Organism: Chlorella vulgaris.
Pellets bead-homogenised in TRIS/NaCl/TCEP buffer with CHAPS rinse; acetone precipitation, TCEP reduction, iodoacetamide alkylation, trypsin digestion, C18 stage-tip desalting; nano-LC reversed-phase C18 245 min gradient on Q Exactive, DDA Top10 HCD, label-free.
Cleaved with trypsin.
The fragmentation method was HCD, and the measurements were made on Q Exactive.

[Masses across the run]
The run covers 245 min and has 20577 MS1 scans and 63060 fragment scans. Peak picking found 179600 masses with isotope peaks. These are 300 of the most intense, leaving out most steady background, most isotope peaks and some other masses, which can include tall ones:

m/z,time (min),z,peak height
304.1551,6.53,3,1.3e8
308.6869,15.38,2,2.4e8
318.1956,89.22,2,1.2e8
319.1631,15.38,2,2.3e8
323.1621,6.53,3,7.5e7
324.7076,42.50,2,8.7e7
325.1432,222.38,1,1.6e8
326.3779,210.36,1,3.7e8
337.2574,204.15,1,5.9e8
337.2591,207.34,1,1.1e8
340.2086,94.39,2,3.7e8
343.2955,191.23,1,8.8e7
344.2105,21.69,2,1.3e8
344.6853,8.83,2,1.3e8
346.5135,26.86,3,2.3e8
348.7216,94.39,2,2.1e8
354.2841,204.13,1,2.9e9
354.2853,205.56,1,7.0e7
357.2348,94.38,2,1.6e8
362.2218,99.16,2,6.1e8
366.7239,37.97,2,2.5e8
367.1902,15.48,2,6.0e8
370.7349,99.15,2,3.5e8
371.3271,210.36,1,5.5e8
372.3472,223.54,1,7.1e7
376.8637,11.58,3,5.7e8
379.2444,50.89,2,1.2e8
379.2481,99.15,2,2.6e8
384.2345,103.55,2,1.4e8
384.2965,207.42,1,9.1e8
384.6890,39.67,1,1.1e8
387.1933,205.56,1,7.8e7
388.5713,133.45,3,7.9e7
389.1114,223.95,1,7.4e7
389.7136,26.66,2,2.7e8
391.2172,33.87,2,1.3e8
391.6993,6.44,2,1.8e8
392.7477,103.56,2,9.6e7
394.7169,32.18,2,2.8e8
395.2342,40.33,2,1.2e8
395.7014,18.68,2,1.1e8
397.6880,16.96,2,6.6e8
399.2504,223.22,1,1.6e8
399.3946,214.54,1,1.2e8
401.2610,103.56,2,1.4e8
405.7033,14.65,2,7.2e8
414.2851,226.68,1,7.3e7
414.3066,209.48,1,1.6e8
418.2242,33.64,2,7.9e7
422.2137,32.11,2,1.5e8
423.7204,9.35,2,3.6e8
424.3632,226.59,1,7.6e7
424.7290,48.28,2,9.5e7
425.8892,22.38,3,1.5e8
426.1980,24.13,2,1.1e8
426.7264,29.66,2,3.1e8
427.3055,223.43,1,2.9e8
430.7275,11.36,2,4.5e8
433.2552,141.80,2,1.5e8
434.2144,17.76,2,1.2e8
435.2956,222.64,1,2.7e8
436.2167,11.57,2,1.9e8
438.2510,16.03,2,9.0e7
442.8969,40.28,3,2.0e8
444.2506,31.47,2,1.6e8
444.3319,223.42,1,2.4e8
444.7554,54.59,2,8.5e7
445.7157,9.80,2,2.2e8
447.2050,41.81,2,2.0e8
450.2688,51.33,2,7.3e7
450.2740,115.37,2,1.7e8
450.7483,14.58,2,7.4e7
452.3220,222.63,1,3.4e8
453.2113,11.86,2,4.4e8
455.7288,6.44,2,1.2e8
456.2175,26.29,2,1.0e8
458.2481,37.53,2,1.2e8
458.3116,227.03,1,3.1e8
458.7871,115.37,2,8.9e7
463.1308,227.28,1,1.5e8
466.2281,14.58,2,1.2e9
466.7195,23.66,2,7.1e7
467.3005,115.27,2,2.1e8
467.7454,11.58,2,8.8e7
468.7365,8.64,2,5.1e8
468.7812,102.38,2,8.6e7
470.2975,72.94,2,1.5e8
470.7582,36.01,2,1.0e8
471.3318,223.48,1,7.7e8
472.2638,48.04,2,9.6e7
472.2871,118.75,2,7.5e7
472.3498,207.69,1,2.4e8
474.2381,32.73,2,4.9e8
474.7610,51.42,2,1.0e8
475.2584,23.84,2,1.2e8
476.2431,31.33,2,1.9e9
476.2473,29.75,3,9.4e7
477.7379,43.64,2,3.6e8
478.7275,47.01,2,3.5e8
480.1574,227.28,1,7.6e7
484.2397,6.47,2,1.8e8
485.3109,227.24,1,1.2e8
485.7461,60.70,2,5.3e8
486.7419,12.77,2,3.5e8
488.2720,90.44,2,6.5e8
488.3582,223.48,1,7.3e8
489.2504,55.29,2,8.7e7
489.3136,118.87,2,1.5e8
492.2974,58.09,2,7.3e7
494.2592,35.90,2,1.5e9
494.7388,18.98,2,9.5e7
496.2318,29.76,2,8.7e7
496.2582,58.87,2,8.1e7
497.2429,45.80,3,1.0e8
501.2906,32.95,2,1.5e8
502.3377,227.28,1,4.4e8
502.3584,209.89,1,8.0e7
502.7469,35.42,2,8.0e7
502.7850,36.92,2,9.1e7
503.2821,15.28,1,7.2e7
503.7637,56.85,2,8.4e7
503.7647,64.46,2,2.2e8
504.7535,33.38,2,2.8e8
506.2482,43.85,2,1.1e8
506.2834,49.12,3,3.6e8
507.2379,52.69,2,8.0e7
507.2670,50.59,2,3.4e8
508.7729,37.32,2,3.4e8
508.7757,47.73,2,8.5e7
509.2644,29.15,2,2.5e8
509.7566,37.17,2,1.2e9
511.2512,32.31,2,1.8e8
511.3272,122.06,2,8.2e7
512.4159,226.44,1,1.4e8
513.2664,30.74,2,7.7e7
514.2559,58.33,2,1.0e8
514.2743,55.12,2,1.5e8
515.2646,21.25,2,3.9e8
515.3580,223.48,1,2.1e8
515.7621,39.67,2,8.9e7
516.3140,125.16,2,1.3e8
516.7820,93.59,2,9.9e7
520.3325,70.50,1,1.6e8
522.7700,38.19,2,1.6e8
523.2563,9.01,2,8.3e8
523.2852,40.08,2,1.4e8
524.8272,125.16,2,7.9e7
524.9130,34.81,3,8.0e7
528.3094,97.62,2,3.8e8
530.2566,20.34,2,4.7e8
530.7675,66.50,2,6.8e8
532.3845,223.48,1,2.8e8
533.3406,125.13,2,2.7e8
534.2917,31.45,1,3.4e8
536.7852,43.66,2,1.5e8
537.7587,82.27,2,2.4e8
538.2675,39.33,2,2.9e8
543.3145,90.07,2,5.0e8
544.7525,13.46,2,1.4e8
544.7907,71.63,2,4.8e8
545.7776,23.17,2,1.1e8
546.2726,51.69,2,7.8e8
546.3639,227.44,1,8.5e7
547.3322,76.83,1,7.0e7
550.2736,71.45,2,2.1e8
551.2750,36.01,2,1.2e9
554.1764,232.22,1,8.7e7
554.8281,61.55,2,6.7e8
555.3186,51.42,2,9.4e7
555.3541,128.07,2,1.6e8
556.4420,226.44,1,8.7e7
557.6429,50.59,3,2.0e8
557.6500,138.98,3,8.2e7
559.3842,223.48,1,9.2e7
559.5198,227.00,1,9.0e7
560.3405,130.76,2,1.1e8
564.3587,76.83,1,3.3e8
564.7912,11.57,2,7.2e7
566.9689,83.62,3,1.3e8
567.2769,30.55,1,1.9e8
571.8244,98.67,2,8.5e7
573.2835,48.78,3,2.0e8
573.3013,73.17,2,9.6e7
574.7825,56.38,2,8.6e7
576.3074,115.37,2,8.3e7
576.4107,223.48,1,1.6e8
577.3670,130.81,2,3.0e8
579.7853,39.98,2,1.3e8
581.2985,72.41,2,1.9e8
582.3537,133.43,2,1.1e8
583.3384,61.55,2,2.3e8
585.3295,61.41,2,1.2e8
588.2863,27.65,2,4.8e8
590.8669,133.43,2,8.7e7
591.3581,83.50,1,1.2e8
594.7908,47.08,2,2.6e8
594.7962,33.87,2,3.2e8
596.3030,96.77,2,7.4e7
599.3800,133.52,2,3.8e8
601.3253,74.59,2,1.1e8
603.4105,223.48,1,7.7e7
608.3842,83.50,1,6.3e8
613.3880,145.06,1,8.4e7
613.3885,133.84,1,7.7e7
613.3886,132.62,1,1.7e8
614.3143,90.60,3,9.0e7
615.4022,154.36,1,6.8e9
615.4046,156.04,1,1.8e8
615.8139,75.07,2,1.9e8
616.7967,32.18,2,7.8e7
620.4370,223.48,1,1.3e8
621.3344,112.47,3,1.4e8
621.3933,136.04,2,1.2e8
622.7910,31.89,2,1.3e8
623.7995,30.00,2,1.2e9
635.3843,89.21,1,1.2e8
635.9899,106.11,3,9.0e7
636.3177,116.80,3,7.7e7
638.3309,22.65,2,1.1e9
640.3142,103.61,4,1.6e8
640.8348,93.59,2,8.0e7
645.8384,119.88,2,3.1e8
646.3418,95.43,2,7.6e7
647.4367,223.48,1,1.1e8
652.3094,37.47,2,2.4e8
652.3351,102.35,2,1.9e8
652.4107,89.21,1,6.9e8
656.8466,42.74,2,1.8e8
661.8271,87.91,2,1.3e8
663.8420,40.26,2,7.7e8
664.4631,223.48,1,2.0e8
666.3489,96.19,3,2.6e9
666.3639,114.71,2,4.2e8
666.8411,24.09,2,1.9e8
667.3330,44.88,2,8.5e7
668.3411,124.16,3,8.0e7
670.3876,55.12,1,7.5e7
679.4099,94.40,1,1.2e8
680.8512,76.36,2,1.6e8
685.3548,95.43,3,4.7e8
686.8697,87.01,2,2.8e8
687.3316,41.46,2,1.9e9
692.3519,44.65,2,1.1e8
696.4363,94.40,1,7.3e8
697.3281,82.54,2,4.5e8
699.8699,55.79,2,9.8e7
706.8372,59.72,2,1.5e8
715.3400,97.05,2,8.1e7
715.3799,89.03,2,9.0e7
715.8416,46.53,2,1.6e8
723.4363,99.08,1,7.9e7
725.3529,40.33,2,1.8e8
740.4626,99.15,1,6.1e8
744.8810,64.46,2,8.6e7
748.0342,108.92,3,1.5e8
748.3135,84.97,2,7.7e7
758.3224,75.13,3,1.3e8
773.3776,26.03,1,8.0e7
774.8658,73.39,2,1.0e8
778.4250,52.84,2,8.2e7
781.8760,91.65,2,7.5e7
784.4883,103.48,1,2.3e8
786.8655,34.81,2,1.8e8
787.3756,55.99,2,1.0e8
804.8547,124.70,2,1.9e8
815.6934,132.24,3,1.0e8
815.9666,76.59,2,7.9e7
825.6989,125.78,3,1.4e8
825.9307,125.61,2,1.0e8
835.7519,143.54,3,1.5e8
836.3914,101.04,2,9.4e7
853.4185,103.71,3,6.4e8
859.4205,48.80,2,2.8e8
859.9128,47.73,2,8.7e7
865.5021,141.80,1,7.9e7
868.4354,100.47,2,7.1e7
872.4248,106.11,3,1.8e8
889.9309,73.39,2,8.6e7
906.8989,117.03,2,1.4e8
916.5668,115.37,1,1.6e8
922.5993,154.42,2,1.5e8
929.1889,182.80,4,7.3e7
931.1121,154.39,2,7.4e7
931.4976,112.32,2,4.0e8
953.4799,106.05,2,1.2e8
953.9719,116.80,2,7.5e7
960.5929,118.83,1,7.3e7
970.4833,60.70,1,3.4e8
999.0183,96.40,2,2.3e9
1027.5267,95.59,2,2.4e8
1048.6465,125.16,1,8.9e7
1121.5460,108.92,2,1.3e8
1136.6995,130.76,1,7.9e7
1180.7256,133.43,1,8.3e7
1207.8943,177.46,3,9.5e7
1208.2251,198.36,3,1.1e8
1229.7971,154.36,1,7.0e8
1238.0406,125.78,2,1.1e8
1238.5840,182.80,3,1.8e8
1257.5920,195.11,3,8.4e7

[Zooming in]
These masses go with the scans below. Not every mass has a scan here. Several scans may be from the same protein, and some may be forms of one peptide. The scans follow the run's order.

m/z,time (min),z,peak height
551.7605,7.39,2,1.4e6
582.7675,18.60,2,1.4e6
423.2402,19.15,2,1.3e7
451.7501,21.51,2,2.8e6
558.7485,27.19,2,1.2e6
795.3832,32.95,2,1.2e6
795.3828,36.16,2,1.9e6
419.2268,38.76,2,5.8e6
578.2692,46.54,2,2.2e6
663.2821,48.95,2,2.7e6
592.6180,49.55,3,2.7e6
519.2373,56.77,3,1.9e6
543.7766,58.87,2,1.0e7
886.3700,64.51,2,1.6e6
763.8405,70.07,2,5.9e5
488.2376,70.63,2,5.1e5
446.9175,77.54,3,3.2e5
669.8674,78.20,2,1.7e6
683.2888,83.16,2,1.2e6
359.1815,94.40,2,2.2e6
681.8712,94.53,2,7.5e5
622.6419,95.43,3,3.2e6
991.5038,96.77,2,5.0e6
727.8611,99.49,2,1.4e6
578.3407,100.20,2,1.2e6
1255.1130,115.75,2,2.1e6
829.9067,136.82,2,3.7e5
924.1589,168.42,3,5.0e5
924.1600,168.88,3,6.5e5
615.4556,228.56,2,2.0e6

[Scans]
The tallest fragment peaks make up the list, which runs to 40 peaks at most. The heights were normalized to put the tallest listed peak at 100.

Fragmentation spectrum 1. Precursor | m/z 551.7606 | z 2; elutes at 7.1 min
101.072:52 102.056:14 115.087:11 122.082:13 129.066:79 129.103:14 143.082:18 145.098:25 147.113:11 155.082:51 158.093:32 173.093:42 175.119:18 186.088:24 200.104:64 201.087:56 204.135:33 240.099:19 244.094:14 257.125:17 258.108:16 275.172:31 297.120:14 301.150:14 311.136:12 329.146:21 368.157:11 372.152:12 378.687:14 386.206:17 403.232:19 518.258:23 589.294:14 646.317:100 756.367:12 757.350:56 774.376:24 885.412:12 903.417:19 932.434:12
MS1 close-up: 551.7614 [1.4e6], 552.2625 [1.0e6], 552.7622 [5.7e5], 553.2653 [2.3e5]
First choice: GAAEQGADQAGK (confident, 99%)
Source protein: Plant Late Embryo Abundant (LEA) related (D9Q98_008219, A0A9D4TGC3)
Annotation: 101.07 a2, 102.06 Imm-E, 115.09 internal AA-28, 129.07 b2, 129.10 y1-18, 143.08 internal AA, 147.11 y1, 158.09 internal QG-28, 173.09 internal AE-28, 186.09 internal QG, 200.10 b3, 201.09 internal AE, 204.14 y2, 240.10 internal EQ-18, 244.09 internal DQ, 257.13 internal QGA, 258.11 internal EQ, 275.17 y3, 301.15 a4, 311.14 b4-18, 329.15 b4, 372.15 internal QGAD, 378.69 y8-18(2+), 386.21 y4-17, 403.23 y4, 518.26 y5, 589.29 y6, 646.32 y7, 756.37 y8-18, 757.35 y8-17, 774.38 y8, 885.41 y9-18, 903.42 y9

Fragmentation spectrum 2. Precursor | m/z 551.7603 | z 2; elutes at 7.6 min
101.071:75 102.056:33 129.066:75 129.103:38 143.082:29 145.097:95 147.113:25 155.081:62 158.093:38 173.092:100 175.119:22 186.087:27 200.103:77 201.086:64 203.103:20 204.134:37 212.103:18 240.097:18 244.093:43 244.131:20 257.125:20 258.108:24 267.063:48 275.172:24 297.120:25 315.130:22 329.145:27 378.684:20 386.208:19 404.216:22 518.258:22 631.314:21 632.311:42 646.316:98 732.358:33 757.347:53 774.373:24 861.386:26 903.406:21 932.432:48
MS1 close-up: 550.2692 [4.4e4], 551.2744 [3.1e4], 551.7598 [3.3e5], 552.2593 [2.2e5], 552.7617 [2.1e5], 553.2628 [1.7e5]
Same precursor as scan 1. The peaks in common include that scan's b3, b4, y1, y2, y3, y5, y7 and y8.
First choice: GAAEQGADQAGK (confident, 99%)
Source protein: Plant Late Embryo Abundant (LEA) related (D9Q98_008219, A0A9D4TGC3)
Annotation: 101.07 a2, 102.06 Imm-E, 129.07 b2, 129.10 y1-18, 147.11 y1, 200.10 b3, 204.13 y2, 244.09 internal GAD, 257.13 internal QGA, 275.17 y3, 297.12 internal EQG-18, 315.13 internal EQG, 329.15 b4, 378.68 y8-18(2+), 386.21 y4-17, 518.26 y5, 646.32 y7, 757.35 y8-17, 774.37 y8

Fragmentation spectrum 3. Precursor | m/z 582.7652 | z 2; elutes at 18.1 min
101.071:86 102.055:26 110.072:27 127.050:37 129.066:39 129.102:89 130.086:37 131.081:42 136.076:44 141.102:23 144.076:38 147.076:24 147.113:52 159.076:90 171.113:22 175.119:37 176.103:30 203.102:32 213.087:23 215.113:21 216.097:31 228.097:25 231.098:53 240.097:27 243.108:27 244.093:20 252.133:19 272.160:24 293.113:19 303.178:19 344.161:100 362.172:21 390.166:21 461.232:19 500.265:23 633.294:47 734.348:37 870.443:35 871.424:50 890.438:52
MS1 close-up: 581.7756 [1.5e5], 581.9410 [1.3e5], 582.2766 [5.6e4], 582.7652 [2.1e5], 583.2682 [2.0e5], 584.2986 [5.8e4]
First choice: SSQQSWDQAK (fairly confident, 90%)
Source protein: Plant Late Embryo Abundant (LEA) related (D9Q98_008219, A0A9D4TGC3)
Annotation: 101.07 Imm-Q, 129.10 y1-18, 130.09 y1-17, 147.08 a2, 147.11 y1, 461.23 y4, 734.35 y6

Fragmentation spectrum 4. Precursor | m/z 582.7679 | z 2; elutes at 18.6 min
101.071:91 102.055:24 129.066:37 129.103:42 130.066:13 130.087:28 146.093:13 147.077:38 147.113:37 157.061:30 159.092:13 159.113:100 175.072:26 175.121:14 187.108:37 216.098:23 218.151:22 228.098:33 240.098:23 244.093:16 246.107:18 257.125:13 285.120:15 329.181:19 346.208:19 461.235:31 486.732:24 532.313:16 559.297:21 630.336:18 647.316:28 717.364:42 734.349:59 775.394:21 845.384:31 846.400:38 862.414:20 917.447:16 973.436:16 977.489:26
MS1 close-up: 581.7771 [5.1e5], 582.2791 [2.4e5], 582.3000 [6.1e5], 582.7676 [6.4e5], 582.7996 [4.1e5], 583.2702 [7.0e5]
Same precursor as scan 3. Shared peaks include that scan's y1, y4 and y6.
First choice: SSQQSWDQAK (confident, 99%)
Source protein: Plant Late Embryo Abundant (LEA) related (D9Q98_008219, A0A9D4TGC3)
Annotation: 101.07 Imm-Q, 129.10 y1-18, 130.09 y1-17, 147.08 a2, 147.11 y1, 157.06 b2-18, 159.09 Imm-W, 175.07 b2, 218.15 y2, 285.12 b3-18, 329.18 y3-17, 346.21 y3, 461.24 y4, 486.73 y8-18(2+), 647.32 y5, 734.35 y6, 845.38 y7-17, 862.41 y7, 973.44 y8-17

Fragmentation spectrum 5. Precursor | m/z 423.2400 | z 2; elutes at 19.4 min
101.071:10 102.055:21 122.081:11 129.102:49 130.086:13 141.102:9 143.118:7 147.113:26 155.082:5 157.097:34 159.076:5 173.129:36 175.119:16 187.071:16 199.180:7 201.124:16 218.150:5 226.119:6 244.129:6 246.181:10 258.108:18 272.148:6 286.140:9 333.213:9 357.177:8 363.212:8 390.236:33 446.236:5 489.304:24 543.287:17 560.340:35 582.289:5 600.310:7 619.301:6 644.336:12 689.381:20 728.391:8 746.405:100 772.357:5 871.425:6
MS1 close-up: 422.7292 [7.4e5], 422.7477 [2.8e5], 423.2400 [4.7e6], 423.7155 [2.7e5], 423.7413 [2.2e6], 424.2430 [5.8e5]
First choice: VGEAVGSVK (confident, 99%)
Source protein: Plant Late Embryo Abundant (LEA) related (D9Q98_008219, A0A9D4TGC3)
Annotation: 102.06 Imm-E, 129.10 a2, 130.09 y1-17, 147.11 y1, 157.10 b2, 159.08 internal GE-28, 187.07 internal GE, 226.12 internal VGS-18, 244.13 internal VGS, 246.18 y2, 258.11 internal GEA, 286.14 b3, 333.21 y3, 357.18 b4, 390.24 y4, 489.30 y5, 560.34 y6, 582.29 b7-18, 689.38 y7, 728.39 y8-18, 746.41 y8

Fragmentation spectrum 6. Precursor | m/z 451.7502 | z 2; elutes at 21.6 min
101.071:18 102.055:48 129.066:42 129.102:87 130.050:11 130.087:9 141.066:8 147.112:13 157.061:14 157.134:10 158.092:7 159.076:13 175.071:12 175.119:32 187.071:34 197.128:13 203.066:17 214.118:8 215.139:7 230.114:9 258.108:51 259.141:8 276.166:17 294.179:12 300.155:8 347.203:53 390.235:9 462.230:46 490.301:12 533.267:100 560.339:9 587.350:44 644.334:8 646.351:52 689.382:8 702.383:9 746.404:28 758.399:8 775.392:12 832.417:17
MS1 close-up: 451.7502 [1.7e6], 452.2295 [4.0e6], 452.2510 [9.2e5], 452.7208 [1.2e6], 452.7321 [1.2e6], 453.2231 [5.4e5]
Compared with scan 5, this peptide measures about 57.02 Da heavier. Shared peaks include that scan's y1, y4, y6, y7 and y8. Shifted by that mass: that scan's b2 to 214.12.
First choice: [+57.0215]-VGEAVGSVK (leaning, 70%) / something else (doubtful, 30%)
Source protein: Plant Late Embryo Abundant (LEA) related (D9Q98_008219, A0A9D4TGC3), if the peptide is right
Annotation: 102.06 Imm-E, 129.10 a1, 130.09 y1-17, 147.11 y1, 214.12 b2, 390.24 y4, 560.34 y6, 689.38 y7, 746.40 y8

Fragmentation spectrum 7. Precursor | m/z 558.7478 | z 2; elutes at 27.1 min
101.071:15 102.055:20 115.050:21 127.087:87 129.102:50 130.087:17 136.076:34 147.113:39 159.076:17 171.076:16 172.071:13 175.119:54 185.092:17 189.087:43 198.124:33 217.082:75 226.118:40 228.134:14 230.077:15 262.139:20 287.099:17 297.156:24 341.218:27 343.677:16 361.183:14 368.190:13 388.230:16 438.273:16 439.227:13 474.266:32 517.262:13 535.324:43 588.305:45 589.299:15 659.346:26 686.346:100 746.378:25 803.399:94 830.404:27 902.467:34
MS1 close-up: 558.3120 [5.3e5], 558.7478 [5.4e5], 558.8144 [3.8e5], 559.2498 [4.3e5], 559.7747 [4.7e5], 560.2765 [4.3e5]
First choice: GGGDGSPDIADR (confident, 99%)
Source protein: Protein TIC 20 (D9Q98_004375, A0A9D4TPR3)
Annotation: 115.05 b2, 172.07 b3, 175.12 y1, 230.08 internal GGD, 287.10 b4, 343.68 y6(2+), 361.18 y3, 474.27 y4, 589.30 y5, 686.35 y6, 830.40 y8

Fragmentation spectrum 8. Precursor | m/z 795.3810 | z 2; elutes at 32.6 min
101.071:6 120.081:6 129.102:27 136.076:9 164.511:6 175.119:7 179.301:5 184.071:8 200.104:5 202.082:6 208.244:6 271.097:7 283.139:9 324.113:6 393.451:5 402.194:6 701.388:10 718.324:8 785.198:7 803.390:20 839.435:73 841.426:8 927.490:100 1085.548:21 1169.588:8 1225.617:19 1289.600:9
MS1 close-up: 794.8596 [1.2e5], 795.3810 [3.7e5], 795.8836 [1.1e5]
First choice: NSVGM[+15.9949]GTPEP[+15.9949]ATLQR (doubtful, 35%) / something else (leaning, 65%)
Source protein: Plant Late Embryo Abundant (LEA) related (D9Q98_008219, A0A9D4TGC3), if the peptide is right
Annotation: 101.07 Imm-Q, 175.12 y1, 184.07 b2-18, 202.08 b2, 283.14 b3-18, 701.39 y6, 927.49 y8, 1085.55 y10, 1225.62 y12-64, 1289.60 y12

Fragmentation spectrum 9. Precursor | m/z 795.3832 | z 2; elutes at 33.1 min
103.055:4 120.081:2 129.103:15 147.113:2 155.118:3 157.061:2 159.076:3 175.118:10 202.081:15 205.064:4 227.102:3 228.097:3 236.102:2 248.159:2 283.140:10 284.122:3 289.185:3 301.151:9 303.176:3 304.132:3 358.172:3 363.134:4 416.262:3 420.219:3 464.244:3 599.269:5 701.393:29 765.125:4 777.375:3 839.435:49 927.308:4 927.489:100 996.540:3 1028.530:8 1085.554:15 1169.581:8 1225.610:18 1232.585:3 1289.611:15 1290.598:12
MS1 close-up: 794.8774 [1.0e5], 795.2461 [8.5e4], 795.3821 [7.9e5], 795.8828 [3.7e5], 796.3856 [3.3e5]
First choice: NSVGM[+15.9949]GTPEP[+15.9949]ATLQR (leaning, 70%) / something else (doubtful, 30%)
Source protein: Plant Late Embryo Abundant (LEA) related (D9Q98_008219, A0A9D4TGC3), if the peptide is right
Annotation: 159.08 internal GT, 175.12 y1, 202.08 b2, 205.06 internal GM[+15.9949], 227.10 internal PE, 283.14 b3-18, 284.12 b3-17, 301.15 b3, 303.18 y2, 304.13 internal VGM[+15.9949], 358.17 b4, 363.13 internal GM[+15.9949]GT, 416.26 y3, 464.24 y8(2+), 701.39 y6, 927.49 y8, 1028.53 y9, 1085.55 y10, 1225.61 y12-64, 1232.59 y11, 1289.61 y12

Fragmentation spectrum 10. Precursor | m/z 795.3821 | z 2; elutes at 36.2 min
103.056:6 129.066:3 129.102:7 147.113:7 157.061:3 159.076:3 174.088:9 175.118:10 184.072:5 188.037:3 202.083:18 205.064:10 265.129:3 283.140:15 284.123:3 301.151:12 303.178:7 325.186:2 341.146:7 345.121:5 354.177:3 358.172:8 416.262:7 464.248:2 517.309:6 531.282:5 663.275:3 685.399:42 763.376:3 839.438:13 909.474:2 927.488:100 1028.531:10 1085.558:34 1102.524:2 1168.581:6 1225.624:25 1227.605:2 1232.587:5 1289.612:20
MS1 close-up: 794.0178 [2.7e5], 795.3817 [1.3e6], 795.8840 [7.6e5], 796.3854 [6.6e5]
First choice: NSVGM[+15.9949]GTP[+15.9949]EPATLQR (leaning, 75%) / something else (doubtful, 25%)
Source protein: Plant Late Embryo Abundant (LEA) related (D9Q98_008219, A0A9D4TGC3), if the peptide is right
Annotation: 159.08 internal GT, 174.09 a2, 175.12 y1, 184.07 b2-18, 202.08 b2, 205.06 internal GM[+15.9949], 283.14 b3-18, 284.12 b3-17, 301.15 b3, 303.18 y2, 341.15 b4-17, 358.17 b4, 416.26 y3, 464.25 y8(2+), 517.31 y4, 663.28 b7, 685.40 y6, 909.47 y8-18, 927.49 y8, 1028.53 y9, 1085.56 y10, 1225.62 y12-64, 1232.59 y11, 1289.61 y12

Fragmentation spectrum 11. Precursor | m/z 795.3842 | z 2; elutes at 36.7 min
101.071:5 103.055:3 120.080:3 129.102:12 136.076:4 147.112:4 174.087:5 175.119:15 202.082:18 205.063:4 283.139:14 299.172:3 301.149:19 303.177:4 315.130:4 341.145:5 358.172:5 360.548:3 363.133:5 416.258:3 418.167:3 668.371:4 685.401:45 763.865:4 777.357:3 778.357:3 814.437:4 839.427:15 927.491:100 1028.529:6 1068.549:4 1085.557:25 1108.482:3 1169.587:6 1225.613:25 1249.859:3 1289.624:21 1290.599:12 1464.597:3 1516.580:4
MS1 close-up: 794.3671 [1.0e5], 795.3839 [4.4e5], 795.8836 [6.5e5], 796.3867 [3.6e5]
First choice: NSVGM[+15.9949]GTP[+15.9949]EPATLQR (fairly confident, 90%)
Source protein: Plant Late Embryo Abundant (LEA) related (D9Q98_008219, A0A9D4TGC3)
Annotation: 101.07 Imm-Q, 174.09 a2, 175.12 y1, 202.08 b2, 205.06 internal GM[+15.9949], 283.14 b3-18, 301.15 b3, 303.18 y2, 341.15 b4-17, 358.17 b4, 363.13 internal GM[+15.9949]GT, 416.26 y3, 668.37 y6-17, 685.40 y6, 814.44 y7, 927.49 y8, 1028.53 y9, 1068.55 y10-17, 1085.56 y10, 1225.61 y12-64, 1289.62 y12

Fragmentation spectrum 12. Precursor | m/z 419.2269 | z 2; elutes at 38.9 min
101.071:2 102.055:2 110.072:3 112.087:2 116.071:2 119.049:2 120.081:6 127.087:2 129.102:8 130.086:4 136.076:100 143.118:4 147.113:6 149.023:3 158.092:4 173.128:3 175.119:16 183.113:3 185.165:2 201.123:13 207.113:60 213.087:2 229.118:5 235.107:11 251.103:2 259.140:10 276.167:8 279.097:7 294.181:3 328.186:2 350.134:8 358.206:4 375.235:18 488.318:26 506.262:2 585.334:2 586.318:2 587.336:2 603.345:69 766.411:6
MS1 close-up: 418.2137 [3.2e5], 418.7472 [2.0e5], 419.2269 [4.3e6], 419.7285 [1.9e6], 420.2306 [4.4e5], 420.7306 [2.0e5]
First choice: AYDIVTR (confident, 99%)
Source protein: Plant Late Embryo Abundant (LEA) related (D9Q98_008219, A0A9D4TGC3)
Annotation: 112.09 Imm-R-17, 136.08 Imm-Y, 158.09 y1-17, 173.13 internal VT-28, 175.12 y1, 183.11 internal VT-18, 201.12 internal VT, 207.11 a2, 229.12 internal DI, 235.11 b2, 251.10 internal YD-28, 259.14 y2-17, 276.17 y2, 279.10 internal YD, 328.19 internal DIV, 350.13 b3, 358.21 y3-17, 375.24 y3, 488.32 y4, 585.33 y5-18, 586.32 y5-17, 603.35 y5, 766.41 y6

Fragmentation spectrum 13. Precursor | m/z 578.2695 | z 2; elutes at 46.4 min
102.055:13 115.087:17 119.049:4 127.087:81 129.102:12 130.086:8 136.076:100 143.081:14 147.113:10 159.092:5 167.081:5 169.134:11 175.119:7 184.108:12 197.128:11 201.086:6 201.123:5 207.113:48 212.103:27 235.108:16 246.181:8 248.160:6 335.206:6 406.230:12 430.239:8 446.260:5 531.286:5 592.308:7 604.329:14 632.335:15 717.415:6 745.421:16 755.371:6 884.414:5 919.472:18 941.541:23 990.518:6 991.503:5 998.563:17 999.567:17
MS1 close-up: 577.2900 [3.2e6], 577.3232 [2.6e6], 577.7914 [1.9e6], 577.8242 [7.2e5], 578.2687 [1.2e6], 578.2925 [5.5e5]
First choice: AAEEYWSATK (confident, 99%)
Source protein: Plant Late Embryo Abundant (LEA) related (D9Q98_008219, A0A9D4TGC3)
Annotation: 102.06 Imm-E, 115.09 a2, 129.10 y1-18, 130.09 y1-17, 136.08 Imm-Y, 143.08 b2, 147.11 y1, 159.09 Imm-W, 248.16 y2, 406.23 y4, 592.31 y5, 755.37 y6, 884.41 y7

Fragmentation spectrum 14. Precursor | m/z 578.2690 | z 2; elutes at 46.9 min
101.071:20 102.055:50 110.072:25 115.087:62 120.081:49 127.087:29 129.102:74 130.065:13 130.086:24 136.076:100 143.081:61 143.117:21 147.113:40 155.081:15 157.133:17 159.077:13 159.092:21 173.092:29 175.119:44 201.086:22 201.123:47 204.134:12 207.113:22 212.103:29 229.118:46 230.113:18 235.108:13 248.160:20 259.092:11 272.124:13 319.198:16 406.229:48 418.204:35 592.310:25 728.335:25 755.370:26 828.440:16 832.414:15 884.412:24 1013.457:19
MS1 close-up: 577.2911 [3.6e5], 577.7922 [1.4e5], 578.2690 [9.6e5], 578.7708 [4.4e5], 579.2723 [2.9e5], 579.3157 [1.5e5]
The same precursor as scan 13. Recurring here: that scan's b2, y1, y2, y4, y5, y6 and y7.
First choice: AAEEYWSATK (confident, 99%)
Source protein: Plant Late Embryo Abundant (LEA) related (D9Q98_008219, A0A9D4TGC3)
Annotation: 102.06 Imm-E, 115.09 a2, 129.10 y1-18, 130.09 y1-17, 136.08 Imm-Y, 143.08 b2, 147.11 y1, 155.08 internal AT-18, 159.08 internal SA, 159.09 Imm-W, 173.09 internal AT, 201.09 internal AE, 248.16 y2, 259.09 internal EE, 272.12 b3, 319.20 y3, 406.23 y4, 592.31 y5, 755.37 y6, 884.41 y7, 1013.46 y8

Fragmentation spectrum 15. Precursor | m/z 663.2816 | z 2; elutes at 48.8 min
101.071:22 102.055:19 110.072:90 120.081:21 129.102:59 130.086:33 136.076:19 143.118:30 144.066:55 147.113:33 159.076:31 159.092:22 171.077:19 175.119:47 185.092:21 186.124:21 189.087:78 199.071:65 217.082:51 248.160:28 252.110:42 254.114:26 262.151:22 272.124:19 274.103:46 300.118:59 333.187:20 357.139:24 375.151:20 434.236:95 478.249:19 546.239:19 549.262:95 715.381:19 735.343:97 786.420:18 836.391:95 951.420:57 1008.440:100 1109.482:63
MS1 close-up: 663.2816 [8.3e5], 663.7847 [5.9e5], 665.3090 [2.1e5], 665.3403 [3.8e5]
First choice: DTTGDTWDTASR (confident, 99%)
Source protein: Plant Late Embryo Abundant (LEA) related (D9Q98_008219, A0A9D4TGC3)
Annotation: 159.08 internal TG, 159.09 Imm-W, 175.12 y1, 189.09 a2, 199.07 b2-18, 217.08 b2, 262.15 y2, 274.10 internal TGD, 300.12 b3-18, 333.19 y3, 357.14 b4-18, 375.15 b4, 434.24 y4, 546.24 y10-18(2+), 549.26 y5, 735.34 y6, 836.39 y7, 951.42 y8, 1008.44 y9, 1109.48 y10

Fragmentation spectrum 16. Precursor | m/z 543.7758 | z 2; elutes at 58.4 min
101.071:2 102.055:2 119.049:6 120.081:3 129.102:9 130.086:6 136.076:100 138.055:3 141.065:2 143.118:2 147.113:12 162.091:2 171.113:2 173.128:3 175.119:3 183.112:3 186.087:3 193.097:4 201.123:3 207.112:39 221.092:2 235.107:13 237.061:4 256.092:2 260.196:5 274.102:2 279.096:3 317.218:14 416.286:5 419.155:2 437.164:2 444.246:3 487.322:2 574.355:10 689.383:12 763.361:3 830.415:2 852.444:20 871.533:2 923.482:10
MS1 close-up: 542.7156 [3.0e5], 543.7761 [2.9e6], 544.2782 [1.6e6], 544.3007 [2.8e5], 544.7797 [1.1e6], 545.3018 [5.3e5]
First choice: YAYDSAVGLK (confident, 99%)
Source protein: Plant Late Embryo Abundant (LEA) related (D9Q98_008219, A0A9D4TGC3)
Annotation: 129.10 y1-18, 130.09 y1-17, 136.08 Imm-Y, 143.12 internal AV-28, 147.11 y1, 171.11 internal AV, 207.11 a2, 235.11 b2, 256.09 internal DSA-18, 260.20 y2, 274.10 internal DSA, 279.10 internal YD, 317.22 y3, 416.29 y4, 437.16 internal AYDS, 487.32 y5, 574.36 y6, 689.38 y7, 852.44 y8, 923.48 y9

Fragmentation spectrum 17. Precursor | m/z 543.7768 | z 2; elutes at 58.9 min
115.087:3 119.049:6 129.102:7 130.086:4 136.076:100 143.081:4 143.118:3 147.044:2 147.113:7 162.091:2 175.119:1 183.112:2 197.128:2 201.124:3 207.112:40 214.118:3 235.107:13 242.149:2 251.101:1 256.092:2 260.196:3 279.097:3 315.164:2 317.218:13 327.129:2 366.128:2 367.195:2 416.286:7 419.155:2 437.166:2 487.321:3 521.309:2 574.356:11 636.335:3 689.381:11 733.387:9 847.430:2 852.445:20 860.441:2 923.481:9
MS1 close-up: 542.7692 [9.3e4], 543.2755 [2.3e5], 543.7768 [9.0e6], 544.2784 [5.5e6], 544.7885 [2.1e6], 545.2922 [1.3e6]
The same precursor as scan 16. The peaks in common include that scan's y2, y3, y4, y5, y6, y7, y8 and y9.
First choice: YAYDSAVGLK (confident, 99%)
Source protein: Plant Late Embryo Abundant (LEA) related (D9Q98_008219, A0A9D4TGC3)
Annotation: 129.10 y1-18, 130.09 y1-17, 136.08 Imm-Y, 147.11 y1, 207.11 a2, 235.11 b2, 251.10 internal YD-28, 260.20 y2, 279.10 internal YD, 315.16 internal SAVG, 317.22 y3, 366.13 internal YDS, 416.29 y4, 437.17 internal AYDS, 487.32 y5, 574.36 y6, 689.38 y7, 852.45 y8, 923.48 y9

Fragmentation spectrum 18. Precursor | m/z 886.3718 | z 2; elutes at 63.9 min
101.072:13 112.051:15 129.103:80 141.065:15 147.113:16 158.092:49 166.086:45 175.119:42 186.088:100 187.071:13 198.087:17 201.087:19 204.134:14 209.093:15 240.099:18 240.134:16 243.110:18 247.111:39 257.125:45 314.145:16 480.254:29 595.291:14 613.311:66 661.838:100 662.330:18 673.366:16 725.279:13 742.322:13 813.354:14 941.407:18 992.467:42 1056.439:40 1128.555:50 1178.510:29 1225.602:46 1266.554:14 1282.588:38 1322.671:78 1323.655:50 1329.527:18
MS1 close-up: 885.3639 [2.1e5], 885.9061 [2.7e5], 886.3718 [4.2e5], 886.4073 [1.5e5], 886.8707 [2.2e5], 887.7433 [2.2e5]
First choice: NAAGESWDQAM[+15.9949]DAAYR (confident, 99%)
Source protein: Plant Late Embryo Abundant (LEA) related (D9Q98_008219, A0A9D4TGC3)
Annotation: 101.07 Imm-Q, 158.09 a2, 175.12 y1, 186.09 b2, 240.10 b3-17, 257.13 b3, 314.15 b4, 480.25 y4, 595.29 y5, 725.28 y6-17, 742.32 y6, 813.35 y7, 941.41 y8, 1056.44 y9, 1329.53 y11

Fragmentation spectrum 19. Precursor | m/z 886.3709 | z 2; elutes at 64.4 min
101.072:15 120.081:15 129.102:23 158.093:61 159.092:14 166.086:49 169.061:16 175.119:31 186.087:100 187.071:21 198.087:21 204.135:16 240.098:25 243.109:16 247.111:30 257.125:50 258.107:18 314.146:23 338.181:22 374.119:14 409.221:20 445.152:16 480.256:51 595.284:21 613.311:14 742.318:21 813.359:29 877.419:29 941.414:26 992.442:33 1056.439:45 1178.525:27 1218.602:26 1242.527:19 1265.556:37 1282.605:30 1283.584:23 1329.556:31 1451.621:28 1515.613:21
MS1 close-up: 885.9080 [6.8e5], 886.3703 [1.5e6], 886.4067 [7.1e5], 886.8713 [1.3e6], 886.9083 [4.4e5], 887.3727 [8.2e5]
Same precursor as scan 18. The peaks in common include that scan's y1, y4, y5, y6, y7, y8, y9 and y11.
First choice: NAAGESWDQAM[+15.9949]DAAYR (confident, 99%)
Source protein: Plant Late Embryo Abundant (LEA) related (D9Q98_008219, A0A9D4TGC3)
Annotation: 101.07 Imm-Q, 158.09 a2, 159.09 Imm-W, 169.06 b2-17, 175.12 y1, 186.09 b2, 187.07 internal GE, 240.10 b3-17, 257.13 b3, 258.11 internal AGE, 314.15 b4, 338.18 y2, 409.22 y3, 480.26 y4, 595.28 y5, 742.32 y6, 813.36 y7, 877.42 y8-64, 941.41 y8, 992.44 y9-64, 1056.44 y9, 1178.53 y10-64, 1242.53 y10, 1265.56 y11-64, 1329.56 y11, 1451.62 y13-64, 1515.61 y13

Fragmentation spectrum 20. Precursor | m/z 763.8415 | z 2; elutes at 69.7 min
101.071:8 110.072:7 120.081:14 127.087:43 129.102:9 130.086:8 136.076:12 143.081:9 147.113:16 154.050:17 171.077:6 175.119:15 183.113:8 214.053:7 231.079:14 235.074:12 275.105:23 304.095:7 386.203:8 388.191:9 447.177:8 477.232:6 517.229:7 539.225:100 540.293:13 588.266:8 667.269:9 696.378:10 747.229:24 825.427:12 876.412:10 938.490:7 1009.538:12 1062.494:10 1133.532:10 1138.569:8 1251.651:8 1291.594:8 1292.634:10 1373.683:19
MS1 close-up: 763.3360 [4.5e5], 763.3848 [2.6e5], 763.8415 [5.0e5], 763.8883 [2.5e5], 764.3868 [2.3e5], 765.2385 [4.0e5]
First choice: SM[+15.9949]SAAWDQWQATK selected as M+1 (fairly confident, 90%)
Source protein: Plant Late Embryo Abundant (LEA) related (D9Q98_008219, A0A9D4TGC3)
Annotation: 101.07 Imm-Q, 129.10 y1-18, 130.09 y1-17, 147.11 y1, 171.08 b2-64, 235.07 b2, 304.10 b3-18, 876.41 y7, 1062.49 y8, 1133.53 y9, 1291.59 y11

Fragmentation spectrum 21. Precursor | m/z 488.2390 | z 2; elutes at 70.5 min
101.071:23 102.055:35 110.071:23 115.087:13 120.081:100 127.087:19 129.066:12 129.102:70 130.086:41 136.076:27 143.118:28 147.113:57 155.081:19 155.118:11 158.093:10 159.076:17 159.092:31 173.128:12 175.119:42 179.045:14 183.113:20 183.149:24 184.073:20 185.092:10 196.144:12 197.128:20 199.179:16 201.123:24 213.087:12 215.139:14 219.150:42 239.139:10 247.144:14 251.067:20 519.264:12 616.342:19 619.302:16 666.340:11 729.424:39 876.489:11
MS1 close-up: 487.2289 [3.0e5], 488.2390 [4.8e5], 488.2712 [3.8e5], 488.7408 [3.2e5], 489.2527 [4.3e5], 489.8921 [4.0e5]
First choice: QAAWDAWK (tentative, 50%) / something else (tentative, 50%)
Source protein: Plant Late Embryo Abundant (LEA) related (D9Q98_008219, A0A9D4TGC3), if the peptide is right
Annotation: 101.07 a1, 129.10 y1-18, 130.09 y1-17, 147.11 y1, 159.09 Imm-W, 519.26 y4

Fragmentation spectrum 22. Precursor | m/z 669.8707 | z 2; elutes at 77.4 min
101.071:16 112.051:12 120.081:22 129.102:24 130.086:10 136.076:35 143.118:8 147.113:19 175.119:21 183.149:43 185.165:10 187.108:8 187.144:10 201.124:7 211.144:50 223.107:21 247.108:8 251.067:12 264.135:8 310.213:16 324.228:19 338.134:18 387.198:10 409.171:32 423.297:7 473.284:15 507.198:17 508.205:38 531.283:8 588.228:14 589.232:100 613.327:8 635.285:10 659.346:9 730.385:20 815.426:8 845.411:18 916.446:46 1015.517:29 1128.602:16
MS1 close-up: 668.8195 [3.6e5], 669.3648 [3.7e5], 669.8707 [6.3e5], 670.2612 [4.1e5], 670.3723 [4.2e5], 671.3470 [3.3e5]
First choice: LPLVADAADAQVR (confident, 99%)
Source protein: Protein TIC 20 (D9Q98_004375, A0A9D4TPR3)
Annotation: 101.07 Imm-Q, 175.12 y1, 183.15 a2, 211.14 b2, 310.21 internal PLV, 324.23 b3, 423.30 b4, 473.28 y4, 613.33 y12(2+), 659.35 y6, 730.39 y7, 845.41 y8, 916.45 y9, 1015.52 y10, 1128.60 y11

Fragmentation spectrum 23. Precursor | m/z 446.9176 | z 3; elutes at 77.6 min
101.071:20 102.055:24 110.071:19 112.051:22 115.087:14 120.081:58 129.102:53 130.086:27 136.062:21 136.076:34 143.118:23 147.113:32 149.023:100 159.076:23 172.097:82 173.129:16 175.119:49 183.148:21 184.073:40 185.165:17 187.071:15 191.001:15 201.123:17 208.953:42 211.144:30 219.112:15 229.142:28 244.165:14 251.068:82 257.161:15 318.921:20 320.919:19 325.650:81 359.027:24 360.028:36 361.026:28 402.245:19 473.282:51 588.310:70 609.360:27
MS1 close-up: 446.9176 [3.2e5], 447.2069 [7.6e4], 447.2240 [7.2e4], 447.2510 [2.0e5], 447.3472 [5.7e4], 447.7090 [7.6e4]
The same neutral mass as scan 22, in a different charge state and at about the same time. The peaks in common include that scan's b2, y1 and y4.
First choice: LPLVADAADAQVR (confident, 99%)
Source protein: Protein TIC 20 (D9Q98_004375, A0A9D4TPR3)
Annotation: 101.07 Imm-Q, 175.12 y1, 183.15 a2, 211.14 b2, 257.16 y2-17, 402.25 y3, 473.28 y4, 588.31 y5, 609.36 b6

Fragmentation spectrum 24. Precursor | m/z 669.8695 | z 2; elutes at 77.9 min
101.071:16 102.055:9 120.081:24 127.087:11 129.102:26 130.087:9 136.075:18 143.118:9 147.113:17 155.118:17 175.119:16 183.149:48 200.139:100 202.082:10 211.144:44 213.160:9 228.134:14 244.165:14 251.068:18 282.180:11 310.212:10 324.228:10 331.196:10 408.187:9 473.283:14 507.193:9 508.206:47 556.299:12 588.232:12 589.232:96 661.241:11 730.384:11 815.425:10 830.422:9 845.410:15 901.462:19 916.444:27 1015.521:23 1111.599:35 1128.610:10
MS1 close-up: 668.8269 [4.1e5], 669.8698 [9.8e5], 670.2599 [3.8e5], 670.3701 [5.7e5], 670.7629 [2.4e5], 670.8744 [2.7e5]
Same precursor as scan 22. The peaks in common include scan 22's b3, y1, y4, y7, y8, y9, y10 and y11.
First choice: LPLVADAADAQVR (confident, 99%)
Source protein: Protein TIC 20 (D9Q98_004375, A0A9D4TPR3)
Annotation: 101.07 Imm-Q, 175.12 y1, 183.15 a2, 211.14 b2, 310.21 internal PLV, 324.23 b3, 473.28 y4, 730.38 y7, 845.41 y8, 916.44 y9, 1015.52 y10, 1128.61 y11

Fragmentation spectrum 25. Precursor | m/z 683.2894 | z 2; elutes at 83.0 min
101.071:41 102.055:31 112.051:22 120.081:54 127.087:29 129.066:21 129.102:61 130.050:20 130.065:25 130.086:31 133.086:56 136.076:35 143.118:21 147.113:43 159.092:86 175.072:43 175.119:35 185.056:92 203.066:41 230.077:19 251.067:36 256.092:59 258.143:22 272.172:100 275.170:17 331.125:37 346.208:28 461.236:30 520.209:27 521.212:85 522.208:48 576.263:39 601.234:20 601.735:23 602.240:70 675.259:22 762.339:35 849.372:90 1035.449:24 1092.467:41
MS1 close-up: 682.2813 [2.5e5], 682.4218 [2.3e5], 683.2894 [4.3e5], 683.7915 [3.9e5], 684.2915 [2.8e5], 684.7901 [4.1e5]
First choice: DSAGWSWDDAQK (confident, 99%)
Source protein: Plant Late Embryo Abundant (LEA) related (D9Q98_008219, A0A9D4TGC3)
Annotation: 101.07 Imm-Q, 129.07 internal AG, 129.10 y1-18, 130.09 y1-17, 147.11 y1, 159.09 Imm-W, 175.07 a2, 185.06 b2-18, 203.07 b2, 256.09 b3-18, 258.14 y2-17, 275.17 y2, 331.13 b4, 346.21 y3, 461.24 y4, 576.26 y5, 762.34 y6, 849.37 y7, 1035.45 y8, 1092.47 y9

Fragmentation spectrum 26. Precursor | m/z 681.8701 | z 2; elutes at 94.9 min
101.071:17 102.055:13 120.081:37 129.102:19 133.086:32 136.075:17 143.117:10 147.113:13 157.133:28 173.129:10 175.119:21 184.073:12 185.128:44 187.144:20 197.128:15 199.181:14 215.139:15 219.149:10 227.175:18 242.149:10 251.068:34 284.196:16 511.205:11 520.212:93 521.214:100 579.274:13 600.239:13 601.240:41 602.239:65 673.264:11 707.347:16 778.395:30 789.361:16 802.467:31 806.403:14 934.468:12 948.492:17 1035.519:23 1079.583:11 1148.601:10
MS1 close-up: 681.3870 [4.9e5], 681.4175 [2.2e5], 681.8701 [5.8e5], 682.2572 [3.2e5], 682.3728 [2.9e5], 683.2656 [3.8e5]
First choice: LTLSGIAFENAAR (confident, 99%)
Source protein: Putative septum site-determining protein MinD (minD, P56346)
Annotation: 102.06 Imm-E, 120.08 Imm-F, 175.12 y1, 187.14 a2, 197.13 b2-18, 215.14 b2, 242.15 internal GIA, 707.35 y6, 778.40 y7, 948.49 y9, 1035.52 y10, 1148.60 y11

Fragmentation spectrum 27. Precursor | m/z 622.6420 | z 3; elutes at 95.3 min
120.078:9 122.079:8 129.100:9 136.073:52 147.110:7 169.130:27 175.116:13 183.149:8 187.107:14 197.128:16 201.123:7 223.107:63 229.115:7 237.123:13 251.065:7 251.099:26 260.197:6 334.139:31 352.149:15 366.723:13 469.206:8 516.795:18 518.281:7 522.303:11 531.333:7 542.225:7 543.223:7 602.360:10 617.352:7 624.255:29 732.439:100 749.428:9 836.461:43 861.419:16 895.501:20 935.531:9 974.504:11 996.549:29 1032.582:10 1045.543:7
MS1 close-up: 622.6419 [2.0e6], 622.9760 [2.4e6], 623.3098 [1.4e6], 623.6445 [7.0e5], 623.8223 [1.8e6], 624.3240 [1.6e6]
First choice: no reliable match

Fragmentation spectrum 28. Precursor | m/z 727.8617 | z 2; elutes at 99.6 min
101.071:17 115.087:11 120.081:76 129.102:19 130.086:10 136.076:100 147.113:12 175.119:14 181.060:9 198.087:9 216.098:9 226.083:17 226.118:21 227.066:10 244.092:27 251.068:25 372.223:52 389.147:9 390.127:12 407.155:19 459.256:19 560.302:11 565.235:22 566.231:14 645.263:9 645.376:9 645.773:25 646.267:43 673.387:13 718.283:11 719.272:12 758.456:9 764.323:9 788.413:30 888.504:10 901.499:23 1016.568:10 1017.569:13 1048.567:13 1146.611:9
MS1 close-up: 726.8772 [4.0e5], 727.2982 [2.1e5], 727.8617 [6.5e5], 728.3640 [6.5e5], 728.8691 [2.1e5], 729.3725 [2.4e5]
First choice: QDYFIDLTSPQK (confident, 99%)
Source protein: Putative septum site-determining protein MinD (minD, P56346)
Annotation: 101.07 a1, 120.08 Imm-F, 129.10 y1-18, 130.09 y1-17, 136.08 Imm-Y, 147.11 y1, 216.10 a2, 226.08 b2-18, 226.12 internal PQ, 227.07 b2-17, 244.09 b2, 372.22 y3, 389.15 b3-18, 390.13 b3-17, 407.16 b3, 459.26 y4, 560.30 y5, 673.39 y6, 764.32 b6-18, 788.41 y7, 901.50 y8, 1048.57 y9

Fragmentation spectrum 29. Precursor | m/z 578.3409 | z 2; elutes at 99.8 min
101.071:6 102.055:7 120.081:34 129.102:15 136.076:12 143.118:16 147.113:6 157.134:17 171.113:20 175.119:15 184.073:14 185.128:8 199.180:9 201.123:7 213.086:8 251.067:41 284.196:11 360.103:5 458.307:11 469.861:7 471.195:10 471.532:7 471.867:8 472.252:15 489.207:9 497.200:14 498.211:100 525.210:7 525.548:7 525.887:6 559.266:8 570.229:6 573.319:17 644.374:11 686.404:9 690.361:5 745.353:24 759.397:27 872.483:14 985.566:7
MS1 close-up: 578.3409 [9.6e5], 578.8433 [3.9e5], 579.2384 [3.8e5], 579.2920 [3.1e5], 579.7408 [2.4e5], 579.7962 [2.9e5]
First choice: VALIDADIGLR (confident, 99%)
Source protein: Putative septum site-determining protein MinD (minD, P56346)
Annotation: 143.12 a2, 171.11 b2, 175.12 y1, 284.20 b3, 458.31 y4, 644.37 y6, 759.40 y7, 872.48 y8, 985.57 y9

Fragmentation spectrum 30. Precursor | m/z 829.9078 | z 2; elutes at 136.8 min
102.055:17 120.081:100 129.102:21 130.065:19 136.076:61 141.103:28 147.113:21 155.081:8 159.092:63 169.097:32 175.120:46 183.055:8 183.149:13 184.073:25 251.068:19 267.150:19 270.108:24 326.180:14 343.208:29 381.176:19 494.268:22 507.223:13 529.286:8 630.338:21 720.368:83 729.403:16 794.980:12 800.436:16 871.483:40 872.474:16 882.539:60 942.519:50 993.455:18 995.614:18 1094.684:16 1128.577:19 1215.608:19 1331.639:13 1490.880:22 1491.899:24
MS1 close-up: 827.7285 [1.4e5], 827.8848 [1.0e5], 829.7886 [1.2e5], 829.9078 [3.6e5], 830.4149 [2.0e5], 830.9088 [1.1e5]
First choice: AAWDSWAAAVTWPAR (confident, 99%)
Source protein: Plant Late Embryo Abundant (LEA) related (D9Q98_008219, A0A9D4TGC3)
Annotation: 159.09 Imm-W, 175.12 y1, 326.18 y3-17, 343.21 y3, 529.29 y4, 630.34 y5, 729.40 y6, 800.44 y7, 871.48 y8, 942.52 y9, 1128.58 y10, 1215.61 y11

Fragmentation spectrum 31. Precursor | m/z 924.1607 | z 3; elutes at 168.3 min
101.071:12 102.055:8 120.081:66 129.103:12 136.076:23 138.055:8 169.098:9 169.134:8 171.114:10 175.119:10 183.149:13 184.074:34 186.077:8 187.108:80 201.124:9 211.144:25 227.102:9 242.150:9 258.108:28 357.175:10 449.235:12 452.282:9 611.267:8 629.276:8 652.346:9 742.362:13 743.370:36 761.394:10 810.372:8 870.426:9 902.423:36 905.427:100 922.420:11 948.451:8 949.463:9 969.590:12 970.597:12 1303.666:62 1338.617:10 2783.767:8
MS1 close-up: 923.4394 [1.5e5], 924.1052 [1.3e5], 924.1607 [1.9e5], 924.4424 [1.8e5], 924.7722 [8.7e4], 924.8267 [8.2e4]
First choice: DVQEM[+15.9949]LGIPLLGAIPEDTSVIISTNK selected as M+1 (tentative, 60%) / something else (tentative, 40%)
Source protein: Putative septum site-determining protein MinD (minD, P56346), if the peptide is right
Annotation: 101.07 Imm-Q, 102.06 Imm-E, 129.10 y1-18, 187.11 a2, 242.15 internal LGA, 357.18 internal VQE, 449.24 y4, 629.28 internal PEDTSV, 652.35 y12(2+), 902.42 b8, 1303.67 y12

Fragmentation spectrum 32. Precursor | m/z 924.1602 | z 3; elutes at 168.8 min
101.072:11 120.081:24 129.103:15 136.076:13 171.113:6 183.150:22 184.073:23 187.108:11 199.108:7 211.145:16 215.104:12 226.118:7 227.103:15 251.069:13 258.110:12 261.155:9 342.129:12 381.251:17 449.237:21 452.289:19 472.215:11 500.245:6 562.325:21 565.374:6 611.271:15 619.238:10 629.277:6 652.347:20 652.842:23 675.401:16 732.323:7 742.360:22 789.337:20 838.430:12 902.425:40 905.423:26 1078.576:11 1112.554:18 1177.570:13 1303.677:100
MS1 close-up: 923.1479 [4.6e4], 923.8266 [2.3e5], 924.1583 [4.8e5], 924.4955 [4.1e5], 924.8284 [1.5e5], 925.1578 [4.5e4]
First choice: DVQEM[+15.9949]LGIPLLGAIPEDTSVIISTNK selected as M+1 (fairly confident, 90%)
Source protein: Putative septum site-determining protein MinD (minD, P56346)
Annotation: 101.07 Imm-Q, 129.10 y1-18, 171.11 internal LG, 183.15 internal IP-28, 187.11 a2, 199.11 internal PE-28, 211.15 internal IP, 215.10 b2, 227.10 internal PE, 258.11 internal QE, 261.16 y2, 342.13 internal PED, 381.25 internal LGIP, 449.24 y4, 452.29 internal PLLGA, 562.33 y5, 565.37 internal PLLGAI, 619.24 b5, 629.28 internal PEDTSV, 652.35 y12(2+), 652.84 y12(2+)+i, 675.40 y6, 732.32 b6, 789.34 b7, 838.43 b8-64, 902.43 b8, 1112.55 b10, 1303.68 y12

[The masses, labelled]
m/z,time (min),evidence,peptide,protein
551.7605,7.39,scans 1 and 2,GAAEQGADQAGK,Plant Late Embryo Abundant (LEA) related (A0A9D4TGC3)
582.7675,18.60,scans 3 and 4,SSQQSWDQAK,Plant Late Embryo Abundant (LEA) related (A0A9D4TGC3)
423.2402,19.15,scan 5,VGEAVGSVK,Plant Late Embryo Abundant (LEA) related (A0A9D4TGC3)
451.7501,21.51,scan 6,[+57.0215]-VGEAVGSVK (uncertain),"Plant Late Embryo Abundant (LEA) related (A0A9D4TGC3), if the peptide is right"
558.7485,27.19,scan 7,GGGDGSPDIADR,Protein TIC 20 (A0A9D4TPR3)
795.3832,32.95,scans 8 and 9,NSVGM[+15.9949]GTPEP[+15.9949]ATLQR (uncertain),"Plant Late Embryo Abundant (LEA) related (A0A9D4TGC3), if the peptide is right"
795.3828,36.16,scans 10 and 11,NSVGM[+15.9949]GTP[+15.9949]EPATLQR,Plant Late Embryo Abundant (LEA) related (A0A9D4TGC3)
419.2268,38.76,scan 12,AYDIVTR,Plant Late Embryo Abundant (LEA) related (A0A9D4TGC3)
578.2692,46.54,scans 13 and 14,AAEEYWSATK,Plant Late Embryo Abundant (LEA) related (A0A9D4TGC3)
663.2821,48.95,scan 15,DTTGDTWDTASR,Plant Late Embryo Abundant (LEA) related (A0A9D4TGC3)
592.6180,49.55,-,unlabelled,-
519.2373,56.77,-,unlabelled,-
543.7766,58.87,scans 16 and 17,YAYDSAVGLK,Plant Late Embryo Abundant (LEA) related (A0A9D4TGC3)
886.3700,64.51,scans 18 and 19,NAAGESWDQAM[+15.9949]DAAYR,Plant Late Embryo Abundant (LEA) related (A0A9D4TGC3)
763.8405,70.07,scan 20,SM[+15.9949]SAAWDQWQATK selected as M+1,Plant Late Embryo Abundant (LEA) related (A0A9D4TGC3)
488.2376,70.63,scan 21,QAAWDAWK (uncertain),"Plant Late Embryo Abundant (LEA) related (A0A9D4TGC3), if the peptide is right"
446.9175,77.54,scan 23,LPLVADAADAQVR,Protein TIC 20 (A0A9D4TPR3)
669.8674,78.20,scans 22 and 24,LPLVADAADAQVR,Protein TIC 20 (A0A9D4TPR3)
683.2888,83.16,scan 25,DSAGWSWDDAQK,Plant Late Embryo Abundant (LEA) related (A0A9D4TGC3)
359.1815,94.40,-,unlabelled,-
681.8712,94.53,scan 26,LTLSGIAFENAAR,minD
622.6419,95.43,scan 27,unlabelled,-
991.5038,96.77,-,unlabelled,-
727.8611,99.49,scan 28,QDYFIDLTSPQK,minD
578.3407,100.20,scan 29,VALIDADIGLR,minD
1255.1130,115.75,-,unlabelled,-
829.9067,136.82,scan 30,AAWDSWAAAVTWPAR,Plant Late Embryo Abundant (LEA) related (A0A9D4TGC3)
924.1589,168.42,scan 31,DVQEM[+15.9949]LGIPLLGAIPEDTSVIISTNK selected as M+1 (uncertain),"minD, if the peptide is right"
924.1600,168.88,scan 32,DVQEM[+15.9949]LGIPLLGAIPEDTSVIISTNK selected as M+1,minD
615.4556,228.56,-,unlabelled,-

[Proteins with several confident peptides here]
- Scans 1, 2, 3, 4, 5, 11, 12, 13, 14, 15, 16, 17, 18, 19, 20, 25 and 30: 12 peptides of Plant Late Embryo Abundant (LEA) related (D9Q98_008219, A0A9D4TGC3). These scans cover residues 33-41, 64-78, 90-115, 134-148, 295-307, 330-341, 375-391, 403-414 and 469-490 of its 606 residues. Scans 6, 8, 9, 10 and 21 may belong here too.
- Scans 7, 22, 23 and 24: 2 peptides of Protein TIC 20 (D9Q98_004375, A0A9D4TPR3). These scans cover residues 72-83 and 219-231 of its 231 residues.
- Scans 26, 28, 29 and 32: 4 peptides of Putative septum site-determining protein MinD (minD, P56346). These scans cover residues 48-58, 204-229, 239-251 and 257-268 of its 282 residues. Scan 31 may belong here too.